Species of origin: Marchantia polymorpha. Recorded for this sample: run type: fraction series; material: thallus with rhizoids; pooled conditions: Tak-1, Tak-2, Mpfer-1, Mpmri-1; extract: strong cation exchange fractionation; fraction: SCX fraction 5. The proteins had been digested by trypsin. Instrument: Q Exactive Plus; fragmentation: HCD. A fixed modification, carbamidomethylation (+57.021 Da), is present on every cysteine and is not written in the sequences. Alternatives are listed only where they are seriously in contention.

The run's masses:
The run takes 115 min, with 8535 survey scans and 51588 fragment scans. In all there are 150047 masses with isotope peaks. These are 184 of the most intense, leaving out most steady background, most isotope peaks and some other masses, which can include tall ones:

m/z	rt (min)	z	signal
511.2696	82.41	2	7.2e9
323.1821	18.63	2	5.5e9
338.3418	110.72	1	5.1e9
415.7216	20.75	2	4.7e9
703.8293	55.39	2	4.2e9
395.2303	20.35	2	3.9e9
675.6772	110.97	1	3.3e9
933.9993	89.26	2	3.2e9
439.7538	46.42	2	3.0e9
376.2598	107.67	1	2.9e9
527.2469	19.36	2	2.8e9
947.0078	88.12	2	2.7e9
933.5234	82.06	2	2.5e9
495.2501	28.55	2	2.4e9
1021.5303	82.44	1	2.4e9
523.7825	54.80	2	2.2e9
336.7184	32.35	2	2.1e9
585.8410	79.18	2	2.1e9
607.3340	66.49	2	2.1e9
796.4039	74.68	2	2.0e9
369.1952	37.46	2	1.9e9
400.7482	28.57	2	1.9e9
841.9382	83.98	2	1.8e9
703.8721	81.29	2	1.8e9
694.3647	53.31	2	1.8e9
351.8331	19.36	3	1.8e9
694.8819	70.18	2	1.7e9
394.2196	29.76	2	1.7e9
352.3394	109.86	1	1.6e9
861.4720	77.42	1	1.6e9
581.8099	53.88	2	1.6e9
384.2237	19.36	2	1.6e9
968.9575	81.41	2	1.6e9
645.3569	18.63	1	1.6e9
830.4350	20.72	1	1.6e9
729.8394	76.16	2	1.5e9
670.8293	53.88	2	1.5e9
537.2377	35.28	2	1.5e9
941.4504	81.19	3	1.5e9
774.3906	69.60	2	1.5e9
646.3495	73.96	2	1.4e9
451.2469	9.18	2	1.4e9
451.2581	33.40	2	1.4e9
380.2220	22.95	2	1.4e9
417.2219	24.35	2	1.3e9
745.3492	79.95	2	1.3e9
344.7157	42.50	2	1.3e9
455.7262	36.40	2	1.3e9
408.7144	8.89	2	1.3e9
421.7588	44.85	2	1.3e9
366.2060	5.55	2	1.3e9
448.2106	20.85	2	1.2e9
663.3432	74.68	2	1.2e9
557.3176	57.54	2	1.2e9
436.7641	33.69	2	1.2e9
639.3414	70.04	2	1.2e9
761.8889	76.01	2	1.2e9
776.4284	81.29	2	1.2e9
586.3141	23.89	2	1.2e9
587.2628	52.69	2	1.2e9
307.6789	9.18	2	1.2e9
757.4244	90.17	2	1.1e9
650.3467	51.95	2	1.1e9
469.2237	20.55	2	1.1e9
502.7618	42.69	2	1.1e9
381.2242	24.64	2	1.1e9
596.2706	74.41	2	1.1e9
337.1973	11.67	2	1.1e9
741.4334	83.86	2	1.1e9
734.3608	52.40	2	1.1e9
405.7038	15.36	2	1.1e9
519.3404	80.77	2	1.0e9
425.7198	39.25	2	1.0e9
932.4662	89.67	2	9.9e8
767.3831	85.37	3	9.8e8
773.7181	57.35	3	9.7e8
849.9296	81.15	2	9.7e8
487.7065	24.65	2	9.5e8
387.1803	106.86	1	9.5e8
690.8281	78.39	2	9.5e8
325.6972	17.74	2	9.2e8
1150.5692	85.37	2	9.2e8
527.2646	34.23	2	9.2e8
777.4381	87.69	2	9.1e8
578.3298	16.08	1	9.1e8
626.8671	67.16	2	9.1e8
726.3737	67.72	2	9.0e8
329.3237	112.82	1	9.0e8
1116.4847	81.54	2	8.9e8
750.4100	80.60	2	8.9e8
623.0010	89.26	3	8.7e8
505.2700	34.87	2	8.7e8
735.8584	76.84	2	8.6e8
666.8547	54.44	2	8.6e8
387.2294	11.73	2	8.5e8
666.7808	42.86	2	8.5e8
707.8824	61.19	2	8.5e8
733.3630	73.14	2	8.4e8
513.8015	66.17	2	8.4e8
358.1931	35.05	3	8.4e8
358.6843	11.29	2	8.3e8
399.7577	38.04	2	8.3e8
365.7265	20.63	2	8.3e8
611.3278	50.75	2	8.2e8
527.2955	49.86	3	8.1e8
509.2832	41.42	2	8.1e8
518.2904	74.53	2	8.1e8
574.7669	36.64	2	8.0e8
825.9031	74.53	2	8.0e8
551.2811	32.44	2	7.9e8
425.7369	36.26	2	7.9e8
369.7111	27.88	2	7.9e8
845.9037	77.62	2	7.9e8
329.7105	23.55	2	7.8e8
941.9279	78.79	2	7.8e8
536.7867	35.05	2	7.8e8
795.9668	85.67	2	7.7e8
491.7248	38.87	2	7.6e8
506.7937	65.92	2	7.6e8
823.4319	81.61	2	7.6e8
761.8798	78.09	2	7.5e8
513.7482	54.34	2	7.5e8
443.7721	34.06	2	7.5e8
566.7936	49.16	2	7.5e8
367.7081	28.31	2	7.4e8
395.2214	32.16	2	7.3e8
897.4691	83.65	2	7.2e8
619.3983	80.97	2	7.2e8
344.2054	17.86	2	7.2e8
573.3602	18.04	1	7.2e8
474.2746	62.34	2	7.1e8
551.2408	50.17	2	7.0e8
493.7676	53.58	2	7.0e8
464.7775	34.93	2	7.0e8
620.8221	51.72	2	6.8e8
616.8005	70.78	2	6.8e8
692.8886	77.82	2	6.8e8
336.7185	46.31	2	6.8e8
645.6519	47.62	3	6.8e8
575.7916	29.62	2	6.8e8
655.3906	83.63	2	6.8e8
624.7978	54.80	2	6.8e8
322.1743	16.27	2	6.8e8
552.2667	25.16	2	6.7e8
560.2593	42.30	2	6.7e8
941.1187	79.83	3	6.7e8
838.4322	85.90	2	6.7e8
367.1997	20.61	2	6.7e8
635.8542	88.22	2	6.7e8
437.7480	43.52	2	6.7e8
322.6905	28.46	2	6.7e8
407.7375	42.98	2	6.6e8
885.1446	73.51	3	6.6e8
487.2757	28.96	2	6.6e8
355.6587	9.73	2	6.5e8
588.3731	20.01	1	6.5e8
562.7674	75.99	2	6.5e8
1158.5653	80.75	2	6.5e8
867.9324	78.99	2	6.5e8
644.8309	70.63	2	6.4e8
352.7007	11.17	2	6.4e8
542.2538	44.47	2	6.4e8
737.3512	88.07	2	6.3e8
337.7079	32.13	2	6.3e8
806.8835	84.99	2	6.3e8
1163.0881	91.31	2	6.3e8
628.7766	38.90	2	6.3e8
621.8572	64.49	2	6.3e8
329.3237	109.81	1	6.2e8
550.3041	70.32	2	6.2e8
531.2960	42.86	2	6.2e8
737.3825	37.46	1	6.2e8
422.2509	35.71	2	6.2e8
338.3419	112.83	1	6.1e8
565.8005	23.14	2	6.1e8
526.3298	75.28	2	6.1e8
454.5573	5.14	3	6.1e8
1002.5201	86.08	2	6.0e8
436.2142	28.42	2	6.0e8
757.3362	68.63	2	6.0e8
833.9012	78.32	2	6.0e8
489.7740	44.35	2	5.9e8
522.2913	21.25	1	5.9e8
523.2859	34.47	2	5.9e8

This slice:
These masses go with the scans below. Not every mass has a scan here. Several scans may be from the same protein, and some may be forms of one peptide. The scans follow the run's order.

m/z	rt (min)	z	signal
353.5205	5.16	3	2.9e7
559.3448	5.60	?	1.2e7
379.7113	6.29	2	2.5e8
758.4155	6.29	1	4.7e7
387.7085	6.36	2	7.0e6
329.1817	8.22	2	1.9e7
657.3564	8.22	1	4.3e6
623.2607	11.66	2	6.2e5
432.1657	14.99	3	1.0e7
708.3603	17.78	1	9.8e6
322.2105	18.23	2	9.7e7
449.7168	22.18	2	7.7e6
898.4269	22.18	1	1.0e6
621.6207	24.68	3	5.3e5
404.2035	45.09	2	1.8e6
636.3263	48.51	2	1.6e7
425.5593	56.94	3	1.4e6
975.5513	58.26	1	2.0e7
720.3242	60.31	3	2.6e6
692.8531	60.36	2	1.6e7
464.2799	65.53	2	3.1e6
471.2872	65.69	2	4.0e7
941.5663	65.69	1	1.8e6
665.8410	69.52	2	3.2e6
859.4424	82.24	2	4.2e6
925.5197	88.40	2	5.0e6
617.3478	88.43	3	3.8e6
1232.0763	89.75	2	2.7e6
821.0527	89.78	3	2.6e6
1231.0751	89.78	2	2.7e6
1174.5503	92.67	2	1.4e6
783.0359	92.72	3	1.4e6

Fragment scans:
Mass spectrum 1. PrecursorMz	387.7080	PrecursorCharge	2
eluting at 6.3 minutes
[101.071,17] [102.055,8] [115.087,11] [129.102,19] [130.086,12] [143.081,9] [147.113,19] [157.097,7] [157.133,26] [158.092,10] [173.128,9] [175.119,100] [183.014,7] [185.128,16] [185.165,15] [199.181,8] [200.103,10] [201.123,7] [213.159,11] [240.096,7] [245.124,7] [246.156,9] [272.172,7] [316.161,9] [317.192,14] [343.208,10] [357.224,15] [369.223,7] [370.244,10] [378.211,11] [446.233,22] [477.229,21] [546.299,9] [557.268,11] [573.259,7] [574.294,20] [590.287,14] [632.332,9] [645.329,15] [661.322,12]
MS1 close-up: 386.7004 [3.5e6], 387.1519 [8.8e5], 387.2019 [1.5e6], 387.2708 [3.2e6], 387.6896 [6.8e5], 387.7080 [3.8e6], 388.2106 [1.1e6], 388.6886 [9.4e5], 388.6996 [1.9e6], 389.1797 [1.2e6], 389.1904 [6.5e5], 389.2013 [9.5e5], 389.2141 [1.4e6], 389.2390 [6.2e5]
Fragment assignments: immonium Q at 101.071 | immonium E at 102.055 | y1-NH3 at 158.092 | a2 at 173.128 | y1 at 175.119 | b2 at 201.123 | y2 at 246.156 | y3 at 317.192 | y4 at 446.233 | y5-NH3 at 557.268 | y5 at 574.294
Plausible peptides:
* TVQEAAR (prob. 80%)

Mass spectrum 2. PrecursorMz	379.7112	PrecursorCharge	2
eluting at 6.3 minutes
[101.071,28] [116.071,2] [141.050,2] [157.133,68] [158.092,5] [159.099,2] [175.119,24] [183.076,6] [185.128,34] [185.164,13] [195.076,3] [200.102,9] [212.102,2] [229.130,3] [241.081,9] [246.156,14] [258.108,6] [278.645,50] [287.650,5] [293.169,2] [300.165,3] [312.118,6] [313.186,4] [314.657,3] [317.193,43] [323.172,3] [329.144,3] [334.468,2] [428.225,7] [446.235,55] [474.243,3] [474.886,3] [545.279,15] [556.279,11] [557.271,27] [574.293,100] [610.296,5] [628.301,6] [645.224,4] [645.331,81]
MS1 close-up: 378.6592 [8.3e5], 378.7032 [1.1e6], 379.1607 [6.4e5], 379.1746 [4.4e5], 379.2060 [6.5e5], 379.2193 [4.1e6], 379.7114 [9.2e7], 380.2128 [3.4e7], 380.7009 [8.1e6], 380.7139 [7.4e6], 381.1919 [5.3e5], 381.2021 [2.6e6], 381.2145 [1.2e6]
Fragment assignments: immonium Q at 101.071 | a2 at 157.133 | y1-NH3 at 158.092 | y1 at 175.119 | b2 at 185.128 | int. AQ at 200.102 | y2-NH3 at 229.130 | y2 at 246.156 | int. QE at 258.108 | y5-H2O^2+ at 278.645 | y5^2+ at 287.650 | y3-NH3 at 300.165 | b3 at 313.186 | y6-NH3^2+ at 314.657 | y3 at 317.193 | y6^2+ at 323.172 | int. AQE at 329.144 | y4-H2O at 428.225 | y4 at 446.235 | y5-H2O at 556.279 | y5-NH3 at 557.271 | y5 at 574.293 | y6-NH3 at 628.301 | y6 at 645.331
Plausible peptides:
* LAQEAAR (prob. 99%)

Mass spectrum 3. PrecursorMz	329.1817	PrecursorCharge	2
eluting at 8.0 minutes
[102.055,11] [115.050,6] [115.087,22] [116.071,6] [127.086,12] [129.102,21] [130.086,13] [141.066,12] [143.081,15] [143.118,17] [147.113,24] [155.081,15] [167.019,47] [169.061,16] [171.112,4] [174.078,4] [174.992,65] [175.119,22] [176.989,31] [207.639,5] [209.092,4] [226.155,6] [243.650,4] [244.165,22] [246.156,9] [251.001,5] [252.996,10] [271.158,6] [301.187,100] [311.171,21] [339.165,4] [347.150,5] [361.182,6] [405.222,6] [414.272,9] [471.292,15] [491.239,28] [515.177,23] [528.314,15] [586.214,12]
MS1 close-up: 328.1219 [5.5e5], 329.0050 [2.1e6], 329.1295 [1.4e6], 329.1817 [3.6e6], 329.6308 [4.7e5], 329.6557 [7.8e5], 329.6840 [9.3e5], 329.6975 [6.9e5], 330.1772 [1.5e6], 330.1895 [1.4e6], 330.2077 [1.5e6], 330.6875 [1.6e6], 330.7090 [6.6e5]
Fragment assignments: a1 at 102.055 | y1-H2O at 129.102 | y1-NH3 at 130.086 | y1 at 147.113 | b2-H2O at 169.061 | y4^2+ at 207.639 | y2-H2O at 226.155 | y2 at 244.165 | y3 at 301.187 | b4-H2O at 339.165 | y4 at 414.272 | y5 at 471.292 | y6 at 528.314
Plausible peptides:
* EGGLGPK (prob. 98%)

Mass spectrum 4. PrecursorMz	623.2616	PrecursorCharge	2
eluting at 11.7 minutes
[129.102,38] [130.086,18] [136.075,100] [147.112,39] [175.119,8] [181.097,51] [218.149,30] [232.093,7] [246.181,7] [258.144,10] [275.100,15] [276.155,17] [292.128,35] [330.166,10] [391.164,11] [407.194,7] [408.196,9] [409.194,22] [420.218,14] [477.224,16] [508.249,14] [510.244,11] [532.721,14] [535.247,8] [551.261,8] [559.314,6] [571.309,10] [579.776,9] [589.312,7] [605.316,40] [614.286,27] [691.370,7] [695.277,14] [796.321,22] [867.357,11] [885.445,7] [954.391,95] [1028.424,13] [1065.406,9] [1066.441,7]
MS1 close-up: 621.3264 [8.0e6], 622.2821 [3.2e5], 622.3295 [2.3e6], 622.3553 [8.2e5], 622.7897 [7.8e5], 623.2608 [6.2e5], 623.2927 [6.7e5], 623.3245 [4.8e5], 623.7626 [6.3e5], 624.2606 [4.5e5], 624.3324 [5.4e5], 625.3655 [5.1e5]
Fragment assignments: immonium Y at 136.075 | y1 at 175.119 | b2-NH3 at 275.100 | b2 at 292.128 | y4 at 420.218 | y10-H2O^2+ at 532.721 | y5 at 535.247 | y6 at 695.277 | y7 at 796.321 | y8 at 867.357 | y9 at 954.391
Plausible peptides:
* YQSATCDSTGR (prob. 99%)

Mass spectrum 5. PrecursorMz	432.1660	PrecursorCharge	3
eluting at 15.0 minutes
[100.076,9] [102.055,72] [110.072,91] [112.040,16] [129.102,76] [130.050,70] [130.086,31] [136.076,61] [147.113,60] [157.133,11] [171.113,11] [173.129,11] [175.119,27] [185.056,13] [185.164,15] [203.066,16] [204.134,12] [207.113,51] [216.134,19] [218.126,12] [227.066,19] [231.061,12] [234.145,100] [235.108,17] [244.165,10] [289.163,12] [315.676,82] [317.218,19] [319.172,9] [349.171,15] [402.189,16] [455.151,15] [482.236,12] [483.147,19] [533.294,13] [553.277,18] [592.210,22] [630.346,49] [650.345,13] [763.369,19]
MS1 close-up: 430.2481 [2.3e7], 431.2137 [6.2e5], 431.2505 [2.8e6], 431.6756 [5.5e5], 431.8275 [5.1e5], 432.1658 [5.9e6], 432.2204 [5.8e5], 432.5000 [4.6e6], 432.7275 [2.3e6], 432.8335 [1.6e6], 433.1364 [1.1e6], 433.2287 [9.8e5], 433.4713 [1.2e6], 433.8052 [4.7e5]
Fragment assignments: -
Plausible peptides: unassigned

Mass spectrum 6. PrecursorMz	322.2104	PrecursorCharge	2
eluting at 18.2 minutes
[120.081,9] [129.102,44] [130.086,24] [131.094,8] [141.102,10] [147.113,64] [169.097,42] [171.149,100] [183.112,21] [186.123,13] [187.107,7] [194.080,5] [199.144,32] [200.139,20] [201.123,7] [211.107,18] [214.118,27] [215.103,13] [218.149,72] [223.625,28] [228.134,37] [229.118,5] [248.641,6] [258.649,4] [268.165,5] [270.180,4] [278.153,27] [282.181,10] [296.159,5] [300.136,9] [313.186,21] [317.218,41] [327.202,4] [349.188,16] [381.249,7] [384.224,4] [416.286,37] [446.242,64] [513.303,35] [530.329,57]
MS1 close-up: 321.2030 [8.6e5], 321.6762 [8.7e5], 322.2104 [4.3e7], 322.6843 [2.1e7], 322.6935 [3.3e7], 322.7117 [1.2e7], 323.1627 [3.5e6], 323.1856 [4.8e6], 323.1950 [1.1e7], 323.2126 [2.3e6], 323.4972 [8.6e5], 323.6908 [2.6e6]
Fragment assignments: y1-H2O at 129.102 | y1-NH3 at 130.086 | y1 at 147.113 | a3 at 200.139 | int. GGV at 214.118 | b3 at 228.134 | int. VAV at 270.180 | y3 at 317.218 | b4 at 327.202 | y4 at 416.286 | y6-NH3 at 513.303 | y6 at 530.329
Plausible peptides:
* IGGVAVK (prob. 80%)
* IGGVVAK (prob. 10%)

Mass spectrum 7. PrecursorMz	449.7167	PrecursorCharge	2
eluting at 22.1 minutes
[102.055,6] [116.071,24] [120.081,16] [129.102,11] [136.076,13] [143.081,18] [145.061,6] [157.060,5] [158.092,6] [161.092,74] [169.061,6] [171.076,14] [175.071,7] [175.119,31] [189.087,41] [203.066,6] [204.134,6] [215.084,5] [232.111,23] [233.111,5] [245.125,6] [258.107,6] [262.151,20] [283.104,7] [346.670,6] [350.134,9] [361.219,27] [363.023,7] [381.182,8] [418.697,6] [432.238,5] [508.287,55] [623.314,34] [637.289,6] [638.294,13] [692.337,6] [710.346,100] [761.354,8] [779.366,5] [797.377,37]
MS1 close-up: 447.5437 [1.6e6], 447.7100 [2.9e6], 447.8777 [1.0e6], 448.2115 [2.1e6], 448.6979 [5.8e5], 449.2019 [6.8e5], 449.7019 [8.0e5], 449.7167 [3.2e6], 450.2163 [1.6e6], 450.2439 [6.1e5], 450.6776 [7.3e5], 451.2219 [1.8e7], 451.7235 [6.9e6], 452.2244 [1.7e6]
Fragment assignments: immonium F at 120.081 | int. SS-H2O at 157.060 | y1-NH3 at 158.092 | a2 at 161.092 | b2-H2O at 171.076 | int. SS at 175.071 | y1 at 175.119 | b2 at 189.087 | int. SD at 203.066 | y2-NH3 at 245.125 | b3-H2O at 258.107 | y2 at 262.151 | y6-H2O^2+ at 346.670 | int. SDF at 350.134 | y3 at 361.219 | y4 at 508.287 | y5 at 623.314 | y6-H2O at 692.337 | y6 at 710.346 | y7-H2O at 779.366 | y7 at 797.377
Plausible peptides:
* TSSDFVSR (prob. 99%)

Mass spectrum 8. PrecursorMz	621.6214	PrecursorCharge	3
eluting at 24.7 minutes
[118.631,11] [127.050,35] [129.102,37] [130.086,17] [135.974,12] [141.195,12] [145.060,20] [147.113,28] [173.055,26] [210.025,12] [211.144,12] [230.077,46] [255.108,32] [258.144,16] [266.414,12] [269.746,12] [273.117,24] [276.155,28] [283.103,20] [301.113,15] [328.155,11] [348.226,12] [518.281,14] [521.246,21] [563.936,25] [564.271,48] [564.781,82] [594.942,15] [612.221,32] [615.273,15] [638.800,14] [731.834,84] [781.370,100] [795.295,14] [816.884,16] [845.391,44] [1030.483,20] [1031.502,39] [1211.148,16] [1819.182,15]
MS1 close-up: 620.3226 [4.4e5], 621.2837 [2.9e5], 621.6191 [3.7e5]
Fragment assignments: y1-H2O at 129.102 | y1-NH3 at 130.086 | a2 at 145.060 | y1 at 147.113 | b2 at 173.055 | b3 at 230.077 | y2-H2O at 258.144 | a4 at 273.117 | y2 at 276.155 | b4-H2O at 283.103 | b4 at 301.113 | y4 at 518.281 | y15^3+ at 563.936 | y15^3+ iso1 at 564.271 | b12^2+ at 615.273 | y10^2+ at 638.800 | y12^2+ at 731.834 | y13^2+ at 781.370 | y14^2+ at 816.884 | y15^2+ at 845.391
Plausible peptides:
* GDGAVADRKDDEDLEEK as its M+1 isotope (prob. 99%)

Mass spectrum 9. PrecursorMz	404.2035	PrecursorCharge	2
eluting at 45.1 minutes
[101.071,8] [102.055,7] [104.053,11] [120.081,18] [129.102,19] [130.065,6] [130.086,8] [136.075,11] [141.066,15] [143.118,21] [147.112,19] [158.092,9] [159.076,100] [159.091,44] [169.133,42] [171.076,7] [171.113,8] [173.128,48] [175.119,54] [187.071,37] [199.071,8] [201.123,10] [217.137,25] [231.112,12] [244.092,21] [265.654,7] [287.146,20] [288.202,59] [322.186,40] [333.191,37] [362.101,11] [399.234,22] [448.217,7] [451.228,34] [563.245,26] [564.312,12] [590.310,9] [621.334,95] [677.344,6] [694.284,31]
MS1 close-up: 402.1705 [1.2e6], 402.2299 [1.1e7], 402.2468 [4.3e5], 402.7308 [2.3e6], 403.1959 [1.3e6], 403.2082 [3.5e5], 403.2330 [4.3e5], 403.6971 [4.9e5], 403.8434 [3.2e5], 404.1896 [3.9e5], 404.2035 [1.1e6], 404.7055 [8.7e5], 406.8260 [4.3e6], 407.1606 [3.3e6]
Fragment assignments: immonium E at 102.055 | immonium F at 120.081 | int. GL-CO at 143.118 | y1-NH3 at 158.092 | a2 at 159.076 | int. GL at 171.113 | y1 at 175.119 | b2 at 187.071 | b3 at 244.092 | y2 at 322.186 | y3 at 451.228 | y4 at 564.312 | y5 at 621.334
Plausible peptides:
* DAGLEFR (prob. 99%)

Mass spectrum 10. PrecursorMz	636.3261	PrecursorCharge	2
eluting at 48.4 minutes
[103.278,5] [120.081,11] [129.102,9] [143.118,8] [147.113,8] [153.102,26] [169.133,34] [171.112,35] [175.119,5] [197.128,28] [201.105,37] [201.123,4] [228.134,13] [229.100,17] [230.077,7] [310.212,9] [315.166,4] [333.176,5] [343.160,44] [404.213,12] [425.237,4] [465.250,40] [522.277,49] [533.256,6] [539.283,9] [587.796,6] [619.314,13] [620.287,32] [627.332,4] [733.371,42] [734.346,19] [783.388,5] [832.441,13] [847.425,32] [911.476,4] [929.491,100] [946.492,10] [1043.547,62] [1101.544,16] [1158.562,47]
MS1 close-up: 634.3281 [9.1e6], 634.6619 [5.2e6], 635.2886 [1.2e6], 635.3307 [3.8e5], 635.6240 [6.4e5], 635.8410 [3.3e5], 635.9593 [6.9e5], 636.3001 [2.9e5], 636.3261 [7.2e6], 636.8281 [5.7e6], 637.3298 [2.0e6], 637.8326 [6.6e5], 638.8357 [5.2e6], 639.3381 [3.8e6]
Fragment assignments: y1-H2O at 129.102 | a2 at 143.118 | y1 at 147.113 | b2-H2O at 153.102 | int. PV-CO at 169.133 | b2 at 171.112 | int. PV at 197.128 | int. LS at 201.123 | b3 at 228.134 | int. GGD at 230.077 | int. PVL at 310.212 | y3-H2O at 315.166 | y3 at 333.176 | b4 at 343.160 | y4 at 404.213 | int. DPVL at 425.237 | y9^2+ at 465.250 | y5 at 533.256 | b6 at 539.283 | y6 at 620.287 | y7 at 733.371 | y8 at 832.441 | y9-H2O at 911.476 | y9 at 929.491 | y11 at 1101.544 | y12 at 1158.562
Plausible peptides:
* IGGDPVLSEAGEK (prob. 99%)

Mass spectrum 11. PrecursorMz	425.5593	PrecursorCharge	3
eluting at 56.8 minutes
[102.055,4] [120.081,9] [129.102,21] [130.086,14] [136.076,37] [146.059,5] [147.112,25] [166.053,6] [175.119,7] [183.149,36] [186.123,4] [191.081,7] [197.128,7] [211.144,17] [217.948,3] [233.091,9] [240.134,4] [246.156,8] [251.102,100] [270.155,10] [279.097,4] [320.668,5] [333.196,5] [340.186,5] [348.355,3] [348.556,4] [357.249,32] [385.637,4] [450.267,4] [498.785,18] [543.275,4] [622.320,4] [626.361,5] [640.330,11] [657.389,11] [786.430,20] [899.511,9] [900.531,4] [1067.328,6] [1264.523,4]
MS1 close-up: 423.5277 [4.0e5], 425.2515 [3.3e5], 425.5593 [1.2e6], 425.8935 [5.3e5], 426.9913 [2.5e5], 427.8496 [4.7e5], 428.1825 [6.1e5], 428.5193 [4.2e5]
Fragment assignments: immonium E at 102.055 | y1-H2O at 129.102 | y1-NH3 at 130.086 | immonium Y at 136.076 | y1 at 147.112 | int. PL-CO at 183.149 | int. GK at 186.123 | int. PL at 211.144 | a2 at 251.102 | b2 at 279.097 | int. PLE at 340.186 | y3 at 357.249 | y8^2+ at 450.267 | y9^2+ at 498.785 | int. PLEGKD at 640.330 | y6 at 657.389 | y7 at 786.430 | y8 at 899.511
Plausible peptides:
* DYPLEGKDPLK (prob. 98%)

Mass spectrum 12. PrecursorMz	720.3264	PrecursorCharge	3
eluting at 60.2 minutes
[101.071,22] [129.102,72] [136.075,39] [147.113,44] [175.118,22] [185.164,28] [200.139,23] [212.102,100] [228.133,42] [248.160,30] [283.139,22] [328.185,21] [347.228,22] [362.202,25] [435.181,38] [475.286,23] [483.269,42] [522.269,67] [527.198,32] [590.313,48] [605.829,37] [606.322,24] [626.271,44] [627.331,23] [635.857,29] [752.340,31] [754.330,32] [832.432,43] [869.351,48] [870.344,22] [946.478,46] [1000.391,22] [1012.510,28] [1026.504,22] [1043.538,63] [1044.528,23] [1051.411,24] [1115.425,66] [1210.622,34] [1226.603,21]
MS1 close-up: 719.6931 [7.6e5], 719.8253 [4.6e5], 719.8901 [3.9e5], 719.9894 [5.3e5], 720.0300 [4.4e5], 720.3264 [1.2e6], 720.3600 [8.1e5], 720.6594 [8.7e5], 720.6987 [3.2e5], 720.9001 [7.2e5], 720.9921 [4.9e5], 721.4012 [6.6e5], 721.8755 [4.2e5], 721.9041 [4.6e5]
Fragment assignments: immonium Q at 101.071 | y1-H2O at 129.102 | y1 at 147.113 | int. VQ-CO at 200.139 | int. PN at 212.102 | int. VQ at 228.133 | y2 at 248.160 | y3 at 362.202 | b7^2+ at 435.181 | y4 at 475.286 | y9^2+ at 522.269 | b4 at 527.198 | y5 at 590.313 | b5 at 626.271 | b6 at 754.330 | y7 at 832.432 | b7 at 869.351 | y8 at 946.478 | b8 at 1000.391 | y9-NH3 at 1026.504 | y9 at 1043.538 | b9 at 1115.425
Plausible peptides:
* M(ox)NQHVQDMDPNLEDLNTK as its M+1 isotope (prob. 95%)
* MNQH(ox)VQDMDPNLEDLNTK as its M+1 isotope (prob. 5%)

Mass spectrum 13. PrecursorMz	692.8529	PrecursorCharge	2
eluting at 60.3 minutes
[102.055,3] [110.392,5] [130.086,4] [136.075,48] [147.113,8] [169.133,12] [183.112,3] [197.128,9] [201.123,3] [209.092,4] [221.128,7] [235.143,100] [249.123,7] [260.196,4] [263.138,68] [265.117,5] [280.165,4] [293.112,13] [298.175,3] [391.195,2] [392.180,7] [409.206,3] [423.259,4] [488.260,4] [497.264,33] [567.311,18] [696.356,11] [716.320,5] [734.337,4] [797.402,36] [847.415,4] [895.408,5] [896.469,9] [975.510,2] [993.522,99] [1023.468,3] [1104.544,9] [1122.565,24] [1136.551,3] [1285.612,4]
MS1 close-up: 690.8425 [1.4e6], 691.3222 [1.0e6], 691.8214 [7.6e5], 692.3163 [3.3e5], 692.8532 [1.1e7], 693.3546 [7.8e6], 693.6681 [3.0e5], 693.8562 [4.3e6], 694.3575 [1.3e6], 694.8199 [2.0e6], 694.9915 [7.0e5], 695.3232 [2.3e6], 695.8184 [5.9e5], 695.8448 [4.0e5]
Fragment assignments: immonium E at 102.055 | y1-NH3 at 130.086 | immonium Y at 136.075 | y1 at 147.113 | int. PV-CO at 169.133 | int. VT-H2O at 183.112 | int. PV at 197.128 | int. VT at 201.123 | a2 at 235.143 | y2 at 260.196 | b2 at 263.138 | int. YE-CO at 265.117 | int. PVT-H2O at 280.165 | int. YE at 293.112 | int. PVT at 298.175 | b3 at 392.180 | y3 at 423.259 | y9-H2O^2+ at 488.260 | y9^2+ at 497.264 | y5 at 567.311 | y6 at 696.356 | y7 at 797.402 | y8 at 896.469 | y9-H2O at 975.510 | y9 at 993.522 | y10-H2O at 1104.544 | y10 at 1122.565
Plausible peptides:
* VYEPVTEGSYIK (prob. 99%)

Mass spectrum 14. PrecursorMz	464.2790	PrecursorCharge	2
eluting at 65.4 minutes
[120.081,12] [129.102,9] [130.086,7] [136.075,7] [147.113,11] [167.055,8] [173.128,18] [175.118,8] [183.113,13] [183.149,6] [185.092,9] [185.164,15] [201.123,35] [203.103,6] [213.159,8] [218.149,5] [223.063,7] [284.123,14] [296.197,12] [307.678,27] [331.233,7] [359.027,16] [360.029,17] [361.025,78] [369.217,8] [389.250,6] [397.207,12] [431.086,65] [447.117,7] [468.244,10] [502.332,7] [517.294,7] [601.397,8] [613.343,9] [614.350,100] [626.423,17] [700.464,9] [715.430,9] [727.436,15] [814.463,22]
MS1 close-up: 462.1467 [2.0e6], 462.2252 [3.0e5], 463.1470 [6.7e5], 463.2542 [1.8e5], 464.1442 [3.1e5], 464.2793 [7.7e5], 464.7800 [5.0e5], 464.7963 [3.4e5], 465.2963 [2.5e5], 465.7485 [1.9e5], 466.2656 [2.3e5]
Fragment assignments: y1-H2O at 129.102 | y1-NH3 at 130.086 | y1 at 147.113 | a2 at 173.128 | b2-H2O at 183.113 | b2 at 201.123 | y2 at 218.149 | int. PGE at 284.123 | b3-H2O at 296.197 | y6^2+ at 307.678 | y3 at 331.233 | int. LPGE at 397.207 | int. PGELA at 468.244 | y5 at 517.294 | y6 at 614.350 | y7 at 727.436 | y8 at 814.463
Plausible peptides:
* LSLPGELAK (prob. 99%)

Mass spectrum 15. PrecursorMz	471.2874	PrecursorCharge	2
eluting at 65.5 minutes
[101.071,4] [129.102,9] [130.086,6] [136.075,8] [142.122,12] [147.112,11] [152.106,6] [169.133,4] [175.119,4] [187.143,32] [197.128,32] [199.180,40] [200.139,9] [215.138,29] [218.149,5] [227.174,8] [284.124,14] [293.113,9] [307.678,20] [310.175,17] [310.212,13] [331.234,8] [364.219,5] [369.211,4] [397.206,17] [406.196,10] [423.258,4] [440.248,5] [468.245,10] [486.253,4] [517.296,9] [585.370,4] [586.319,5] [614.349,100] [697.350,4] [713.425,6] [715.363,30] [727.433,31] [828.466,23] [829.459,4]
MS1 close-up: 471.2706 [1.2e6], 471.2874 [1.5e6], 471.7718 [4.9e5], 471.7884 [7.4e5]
Fragment assignments: y1-H2O at 129.102 | y1-NH3 at 130.086 | y1 at 147.112 | a2 at 187.143 | b2-H2O at 197.128 | y2-H2O at 200.139 | b2 at 215.138 | y2 at 218.149 | int. PGE at 284.124 | y6^2+ at 307.678 | b3-H2O at 310.212 | y3 at 331.234 | y7^2+ at 364.219 | int. TLPG at 369.211 | int. LPGE at 397.206 | int. PGELA at 468.245 | y5 at 517.296 | y6 at 614.349 | y7 at 727.433
Plausible peptides:
* LTLPGELAK (prob. 99%)

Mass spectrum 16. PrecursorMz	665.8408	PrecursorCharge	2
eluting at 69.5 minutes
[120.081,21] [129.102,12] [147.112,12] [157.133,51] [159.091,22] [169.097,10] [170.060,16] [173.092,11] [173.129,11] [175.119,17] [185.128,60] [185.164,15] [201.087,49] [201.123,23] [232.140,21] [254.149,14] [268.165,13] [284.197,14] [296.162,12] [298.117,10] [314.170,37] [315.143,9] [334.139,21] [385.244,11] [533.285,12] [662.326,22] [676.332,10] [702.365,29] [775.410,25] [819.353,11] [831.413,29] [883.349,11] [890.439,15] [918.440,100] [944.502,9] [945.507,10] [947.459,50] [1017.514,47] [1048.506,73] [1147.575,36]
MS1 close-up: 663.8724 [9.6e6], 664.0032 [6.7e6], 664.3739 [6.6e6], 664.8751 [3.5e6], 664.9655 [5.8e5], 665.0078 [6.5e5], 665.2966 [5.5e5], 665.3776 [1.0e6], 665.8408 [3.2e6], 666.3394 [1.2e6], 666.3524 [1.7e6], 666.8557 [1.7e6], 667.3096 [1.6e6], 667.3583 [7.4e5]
Fragment assignments: immonium W at 159.091 | a2 at 173.092 | y1 at 175.119 | b2 at 201.087 | y2 at 232.140 | int. ALV at 284.197 | b3-H2O at 296.162 | b3 at 314.170 | y6 at 702.365 | y7 at 831.413 | y8 at 918.440 | y9 at 1017.514
Plausible peptides:
* EALVSEGWQVGR (prob. 99%)

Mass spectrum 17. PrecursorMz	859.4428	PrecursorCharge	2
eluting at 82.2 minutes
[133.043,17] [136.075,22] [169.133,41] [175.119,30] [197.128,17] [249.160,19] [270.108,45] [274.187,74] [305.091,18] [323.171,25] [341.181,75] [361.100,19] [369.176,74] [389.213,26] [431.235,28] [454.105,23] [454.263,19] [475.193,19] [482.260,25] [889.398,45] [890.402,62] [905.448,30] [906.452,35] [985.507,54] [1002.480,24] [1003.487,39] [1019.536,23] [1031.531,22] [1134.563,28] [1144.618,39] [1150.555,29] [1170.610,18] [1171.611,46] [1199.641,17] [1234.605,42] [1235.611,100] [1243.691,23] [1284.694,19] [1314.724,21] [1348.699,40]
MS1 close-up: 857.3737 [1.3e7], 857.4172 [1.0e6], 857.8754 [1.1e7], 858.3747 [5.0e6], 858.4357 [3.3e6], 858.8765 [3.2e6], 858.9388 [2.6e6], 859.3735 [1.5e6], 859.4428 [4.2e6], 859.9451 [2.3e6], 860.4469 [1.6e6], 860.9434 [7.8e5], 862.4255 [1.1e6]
Fragment assignments: a1 at 133.043 | b3 at 305.091 | b5 at 475.193 | y11 at 1031.531 | y12 at 1144.618 | y13 at 1243.691 | y14 at 1314.724
Plausible peptides:
* CGSVAVLEDGLALGGATK (prob. 75%)

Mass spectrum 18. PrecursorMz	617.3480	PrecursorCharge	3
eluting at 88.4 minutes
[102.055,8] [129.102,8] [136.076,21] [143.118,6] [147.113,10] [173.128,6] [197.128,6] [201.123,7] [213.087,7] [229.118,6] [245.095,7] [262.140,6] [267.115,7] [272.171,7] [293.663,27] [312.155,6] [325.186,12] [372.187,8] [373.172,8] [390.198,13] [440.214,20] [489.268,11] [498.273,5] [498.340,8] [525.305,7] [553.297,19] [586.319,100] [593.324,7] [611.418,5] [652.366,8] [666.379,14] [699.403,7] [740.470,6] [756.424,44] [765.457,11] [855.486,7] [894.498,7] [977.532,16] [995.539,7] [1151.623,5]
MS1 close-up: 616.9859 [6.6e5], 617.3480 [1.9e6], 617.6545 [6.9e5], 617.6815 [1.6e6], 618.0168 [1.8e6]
Fragment assignments: immonium E at 102.055 | y1-H2O at 129.102 | y1 at 147.113 | int. TV-CO at 173.128 | int. PV at 197.128 | int. TV at 201.123 | int. PD at 213.087 | int. VE at 229.118 | y2 at 262.140 | y5^2+ at 293.663 | int. PVQ at 325.186 | y3-H2O at 372.187 | y3-NH3 at 373.172 | y3 at 390.198 | b4 at 440.214 | y4 at 489.268 | a5 at 525.305 | b5 at 553.297 | y5 at 586.319 | int. PDNLLV at 652.366 | b6 at 666.379 | y6 at 699.403 | y7 at 756.424 | b7 at 765.457 | y8 at 855.486 | b8 at 894.498 | b9-H2O at 977.532 | b9 at 995.539 | b11 at 1151.623
Plausible peptides:
* LPDNLLVETVGIPVQDK (prob. 98%)

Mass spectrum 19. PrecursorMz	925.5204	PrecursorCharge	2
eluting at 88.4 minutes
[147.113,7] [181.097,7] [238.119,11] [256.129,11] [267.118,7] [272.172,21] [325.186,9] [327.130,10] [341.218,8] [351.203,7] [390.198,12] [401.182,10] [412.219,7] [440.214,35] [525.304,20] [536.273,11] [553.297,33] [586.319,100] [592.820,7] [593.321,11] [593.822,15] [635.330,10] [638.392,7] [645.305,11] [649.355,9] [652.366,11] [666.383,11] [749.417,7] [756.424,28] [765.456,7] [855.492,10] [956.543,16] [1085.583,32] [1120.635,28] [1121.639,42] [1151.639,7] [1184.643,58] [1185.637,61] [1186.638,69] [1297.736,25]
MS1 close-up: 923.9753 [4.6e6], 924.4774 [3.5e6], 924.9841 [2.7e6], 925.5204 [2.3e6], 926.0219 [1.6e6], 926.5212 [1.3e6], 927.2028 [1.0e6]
The same neutral mass as scan 18, in a different charge state and at about the same time. Recurring here: that scan's b6, b7, b11, y1, y3, y5, y7 and y8.
Fragment assignments: y1 at 147.113 | int. PVQ at 325.186 | int. PDN at 327.130 | int. NLL at 341.218 | y3 at 390.198 | a4 at 412.219 | b4 at 440.214 | a5 at 525.304 | b5-NH3 at 536.273 | b5 at 553.297 | y5 at 586.319 | b6-NH3 at 649.355 | int. PDNLLV at 652.366 | b6 at 666.383 | y7 at 756.424 | b7 at 765.456 | y8 at 855.492 | y9 at 956.543 | y10 at 1085.583 | b11 at 1151.639 | y11 at 1184.643 | y11 iso1 at 1185.637 | y11 iso2 at 1186.638 | y12 at 1297.736
Plausible peptides:
* LPDNLLVETVGIPVQDK (prob. 99%)

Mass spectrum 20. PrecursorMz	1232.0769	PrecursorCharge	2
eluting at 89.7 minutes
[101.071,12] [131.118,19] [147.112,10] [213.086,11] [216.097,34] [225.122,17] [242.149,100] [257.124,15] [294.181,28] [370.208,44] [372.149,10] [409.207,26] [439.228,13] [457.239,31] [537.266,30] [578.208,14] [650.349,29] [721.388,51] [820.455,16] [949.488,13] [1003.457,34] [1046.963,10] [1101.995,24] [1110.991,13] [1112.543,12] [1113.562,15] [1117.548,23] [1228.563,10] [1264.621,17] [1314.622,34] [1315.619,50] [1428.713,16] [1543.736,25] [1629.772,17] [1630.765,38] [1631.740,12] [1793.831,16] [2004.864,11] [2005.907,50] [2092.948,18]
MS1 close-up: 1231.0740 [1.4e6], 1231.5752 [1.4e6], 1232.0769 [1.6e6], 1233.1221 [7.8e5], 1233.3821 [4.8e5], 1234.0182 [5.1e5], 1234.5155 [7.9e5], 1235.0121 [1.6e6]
Fragment assignments: immonium Q at 101.071 | y1 at 147.112 | int. PD at 213.086 | int. QS at 216.097 | b2-NH3 at 225.122 | b2 at 242.149 | int. QQ at 257.124 | y2 at 294.181 | b3 at 370.208 | y3 at 409.207 | b4-H2O at 439.228 | b4 at 457.239 | y4 at 537.266 | int. PDYSD at 578.208 | y5 at 650.349 | y6 at 721.388 | y7 at 820.455 | y8 at 949.488 | y19-NH3^2+ at 1101.995 | y11 at 1314.622 | y11 iso1 at 1315.619 | y14 at 1629.772 | y14 iso1 at 1630.765
Plausible peptides:
* IQQSPDYSDISDYEVALQDFK as its M+2 isotope (prob. 99%)

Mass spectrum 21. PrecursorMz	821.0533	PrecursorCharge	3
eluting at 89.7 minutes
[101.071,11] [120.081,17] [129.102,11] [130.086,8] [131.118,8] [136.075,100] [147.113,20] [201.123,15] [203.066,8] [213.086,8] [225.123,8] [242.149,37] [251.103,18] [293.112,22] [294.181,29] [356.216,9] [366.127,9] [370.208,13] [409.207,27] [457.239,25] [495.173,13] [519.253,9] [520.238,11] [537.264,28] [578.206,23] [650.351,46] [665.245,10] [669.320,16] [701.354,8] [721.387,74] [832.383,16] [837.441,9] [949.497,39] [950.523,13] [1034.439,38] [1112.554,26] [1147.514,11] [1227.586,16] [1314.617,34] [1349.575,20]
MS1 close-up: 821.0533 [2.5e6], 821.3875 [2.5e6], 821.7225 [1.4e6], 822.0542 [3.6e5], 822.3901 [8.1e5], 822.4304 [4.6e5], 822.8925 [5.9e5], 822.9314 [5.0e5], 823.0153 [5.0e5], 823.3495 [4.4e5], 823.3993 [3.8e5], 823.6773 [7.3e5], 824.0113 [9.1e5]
Fragment assignments: immonium Q at 101.071 | immonium F at 120.081 | y1-H2O at 129.102 | y1-NH3 at 130.086 | immonium Y at 136.075 | y1 at 147.113 | int. IS at 201.123 | int. SD at 203.066 | int. PD at 213.086 | b2-NH3 at 225.123 | b2 at 242.149 | int. YS at 251.103 | int. YE at 293.112 | y2 at 294.181 | int. DYS at 366.127 | b3 at 370.208 | y3 at 409.207 | b4 at 457.239 | int. SDYE at 495.173 | y4-H2O at 519.253 | y4-NH3 at 520.238 | y4 at 537.264 | int. PDYSD at 578.206 | y5 at 650.351 | b6 at 669.320 | y6 at 721.387 | b7 at 832.383 | y8 at 949.497 | b9 at 1034.439 | y9 at 1112.554 | b10 at 1147.514 | y10 at 1227.586 | y11 at 1314.617 | b12 at 1349.575
Plausible peptides:
* IQQSPDYSDISDYEVALQDFK (prob. 99%)

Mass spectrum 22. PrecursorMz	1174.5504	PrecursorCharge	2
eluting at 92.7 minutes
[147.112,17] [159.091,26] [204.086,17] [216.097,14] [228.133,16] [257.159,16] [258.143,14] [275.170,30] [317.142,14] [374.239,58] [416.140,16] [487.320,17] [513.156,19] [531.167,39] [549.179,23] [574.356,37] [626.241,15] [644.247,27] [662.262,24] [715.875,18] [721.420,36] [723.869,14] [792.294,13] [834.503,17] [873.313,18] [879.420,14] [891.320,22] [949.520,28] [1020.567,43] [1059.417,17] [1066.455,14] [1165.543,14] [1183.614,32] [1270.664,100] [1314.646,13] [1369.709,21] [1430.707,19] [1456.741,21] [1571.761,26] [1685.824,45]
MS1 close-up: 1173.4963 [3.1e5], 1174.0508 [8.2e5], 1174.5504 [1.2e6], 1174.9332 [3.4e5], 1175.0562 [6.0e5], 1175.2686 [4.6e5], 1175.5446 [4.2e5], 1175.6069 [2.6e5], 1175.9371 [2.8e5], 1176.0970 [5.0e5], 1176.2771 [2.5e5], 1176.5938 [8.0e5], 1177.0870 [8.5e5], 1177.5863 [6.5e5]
Fragment assignments: y1 at 147.112 | int. LN at 228.133 | y2-H2O at 257.159 | y2-NH3 at 258.143 | y2 at 275.170 | y3 at 374.239 | b5-H2O at 416.140 | y4 at 487.320 | b6-H2O at 531.167 | b6 at 549.179 | y5 at 574.356 | b7-H2O at 644.247 | b7 at 662.262 | y6 at 721.420 | y7 at 834.503 | b9-H2O at 873.313 | b9 at 891.320 | y8 at 949.520 | y9 at 1020.567 | b11-H2O at 1059.417 | prec-NH3^2+ at 1165.543 | y10 at 1183.614 | y11 at 1270.664 | y12 at 1369.709 | y13 at 1456.741 | y14 at 1571.761 | y15 at 1685.824
Plausible peptides:
* SGSSDDLNDSVSYADLFSIVQK as its M+1 isotope (prob. 99%)

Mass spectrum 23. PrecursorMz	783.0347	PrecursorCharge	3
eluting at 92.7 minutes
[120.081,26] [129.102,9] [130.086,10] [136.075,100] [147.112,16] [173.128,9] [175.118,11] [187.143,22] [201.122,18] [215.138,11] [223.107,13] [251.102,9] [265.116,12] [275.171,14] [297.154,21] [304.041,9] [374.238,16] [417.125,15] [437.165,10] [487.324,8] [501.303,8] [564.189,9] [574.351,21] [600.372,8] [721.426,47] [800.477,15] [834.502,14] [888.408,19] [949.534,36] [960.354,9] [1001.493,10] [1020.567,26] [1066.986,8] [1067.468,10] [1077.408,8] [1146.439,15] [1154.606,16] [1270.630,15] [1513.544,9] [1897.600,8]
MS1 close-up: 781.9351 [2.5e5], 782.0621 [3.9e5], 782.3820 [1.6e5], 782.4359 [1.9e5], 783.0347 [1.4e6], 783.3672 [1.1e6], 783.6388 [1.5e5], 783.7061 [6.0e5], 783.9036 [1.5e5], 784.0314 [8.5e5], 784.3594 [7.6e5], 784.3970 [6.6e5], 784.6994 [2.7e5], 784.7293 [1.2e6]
Fragment assignments: immonium F at 120.081 | y1-H2O at 129.102 | y1-NH3 at 130.086 | immonium Y at 136.075 | y1 at 147.112 | int. SI-CO at 173.128 | int. SI at 201.122 | int. SY-CO at 223.107 | int. SY at 251.102 | y2 at 275.171 | y3 at 374.238 | int. SYAD at 437.165 | y4 at 487.324 | y5 at 574.351 | y6 at 721.426 | y7 at 834.502 | y8 at 949.534 | b10-H2O at 960.354 | y9 at 1020.567 | b11 at 1077.408 | b12-H2O at 1146.439
Plausible peptides:
* SGSSDDLNDSVSYADLFSIVQK (prob. 90%)

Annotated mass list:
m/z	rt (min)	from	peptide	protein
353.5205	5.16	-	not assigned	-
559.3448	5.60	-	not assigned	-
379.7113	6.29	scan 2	LAQEAAR	a variant or close relative of Core Histone H2A/H2B/H3 domain-containing protein (A0A176WFL0)
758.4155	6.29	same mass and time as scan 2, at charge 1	LAQEAAR	a variant or close relative of Core Histone H2A/H2B/H3 domain-containing protein (A0A176WFL0)
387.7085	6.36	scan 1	TVQEAAR (uncertain)	-
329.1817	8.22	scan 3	EGGLGPK	Core Histone H2A/H2B/H3 domain-containing protein (A0A176WFL0)
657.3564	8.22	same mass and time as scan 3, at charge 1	EGGLGPK	Core Histone H2A/H2B/H3 domain-containing protein (A0A176WFL0)
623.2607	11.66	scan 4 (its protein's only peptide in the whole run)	YQSATCDSTGR	Uncharacterized protein (A0A176WRC1) (rests on one peptide)
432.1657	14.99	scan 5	not assigned	-
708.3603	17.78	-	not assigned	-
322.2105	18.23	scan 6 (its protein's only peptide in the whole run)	IGGVAVK (uncertain)	Uncharacterized protein (A0A176WLE3), if the peptide is right (rests on one peptide)
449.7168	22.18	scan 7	TSSDFVSR	7,8-dihydroneopterin aldolase (A0A2R6WCQ3)
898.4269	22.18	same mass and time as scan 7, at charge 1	TSSDFVSR	7,8-dihydroneopterin aldolase (A0A2R6WCQ3)
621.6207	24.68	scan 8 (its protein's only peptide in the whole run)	GDGAVADRKDDEDLEEK as its M+1 isotope	PRKR-interacting protein 1 (A0A176WAR1) (rests on one peptide)
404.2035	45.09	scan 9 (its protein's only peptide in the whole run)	DAGLEFR	DUF4246 domain-containing protein (A0AAF6BS93) (rests on one peptide)
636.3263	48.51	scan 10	IGGDPVLSEAGEK	CBM20 domain-containing protein (A0A176WC31)
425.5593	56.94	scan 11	DYPLEGKDPLK	heme oxygenase (biliverdin-producing) (A0A176VTB3)
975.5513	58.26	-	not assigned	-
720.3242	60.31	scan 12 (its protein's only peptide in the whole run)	M(ox)NQHVQDMDPNLEDLNTK as its M+1 isotope (site uncertain)	protein-S-isoprenylcysteine alpha-carbonyl methylesterase (A0A176WMP1) (rests on one peptide)
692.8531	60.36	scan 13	VYEPVTEGSYIK	CBM20 domain-containing protein (A0A176WC31)
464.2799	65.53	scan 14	LSLPGELAK	a variant or close relative of Core Histone H2A/H2B/H3 domain-containing protein (A0A176WFL0)
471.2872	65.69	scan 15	LTLPGELAK	Core Histone H2A/H2B/H3 domain-containing protein (A0A176WFL0)
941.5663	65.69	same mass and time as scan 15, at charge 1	LTLPGELAK	Core Histone H2A/H2B/H3 domain-containing protein (A0A176WFL0)
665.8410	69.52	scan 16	EALVSEGWQVGR	Radical SAM core domain-containing protein (A0A176VCE7)
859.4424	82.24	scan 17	CGSVAVLEDGLALGGATK (uncertain)	heme oxygenase (biliverdin-producing) (A0A176VTB3), if the peptide is right
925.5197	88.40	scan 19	LPDNLLVETVGIPVQDK	Radical SAM core domain-containing protein (A0A176VCE7)
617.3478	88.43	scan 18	LPDNLLVETVGIPVQDK	Radical SAM core domain-containing protein (A0A176VCE7)
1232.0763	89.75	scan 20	IQQSPDYSDISDYEVALQDFK as its M+2 isotope	CBM20 domain-containing protein (A0A176WC31)
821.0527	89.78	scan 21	IQQSPDYSDISDYEVALQDFK	CBM20 domain-containing protein (A0A176WC31)
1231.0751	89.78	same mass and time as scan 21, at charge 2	IQQSPDYSDISDYEVALQDFK	CBM20 domain-containing protein (A0A176WC31)
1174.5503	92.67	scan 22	SGSSDDLNDSVSYADLFSIVQK as its M+1 isotope	7,8-dihydroneopterin aldolase (A0A2R6WCQ3)
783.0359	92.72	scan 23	SGSSDDLNDSVSYADLFSIVQK	7,8-dihydroneopterin aldolase (A0A2R6WCQ3)

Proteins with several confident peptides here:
- Scans 2, 3, 14 and 15: 4 peptides of Core Histone H2A/H2B/H3 domain-containing protein (AXG93_725s1120, A0A176WFL0) or of its close relatives.
- Scans 7, 22 and 23: 2 peptides of 7,8-dihydroneopterin aldolase (MARPO_0109s0052, A0A2R6WCQ3). These scans cover residues 115-136 and 192-199 of its 200 residues.
- Scans 10, 13, 20 and 21: 3 peptides of CBM20 domain-containing protein (AXG93_4295s1460, A0A176WC31). These scans cover residues 529-549, 558-569 and 630-642 of its 870 residues.
- Scans 16, 18 and 19: 2 peptides of Radical SAM core domain-containing protein (AXG93_1923s1440, A0A176VCE7). These scans cover residues 155-166 and 186-202 of its 456 residues.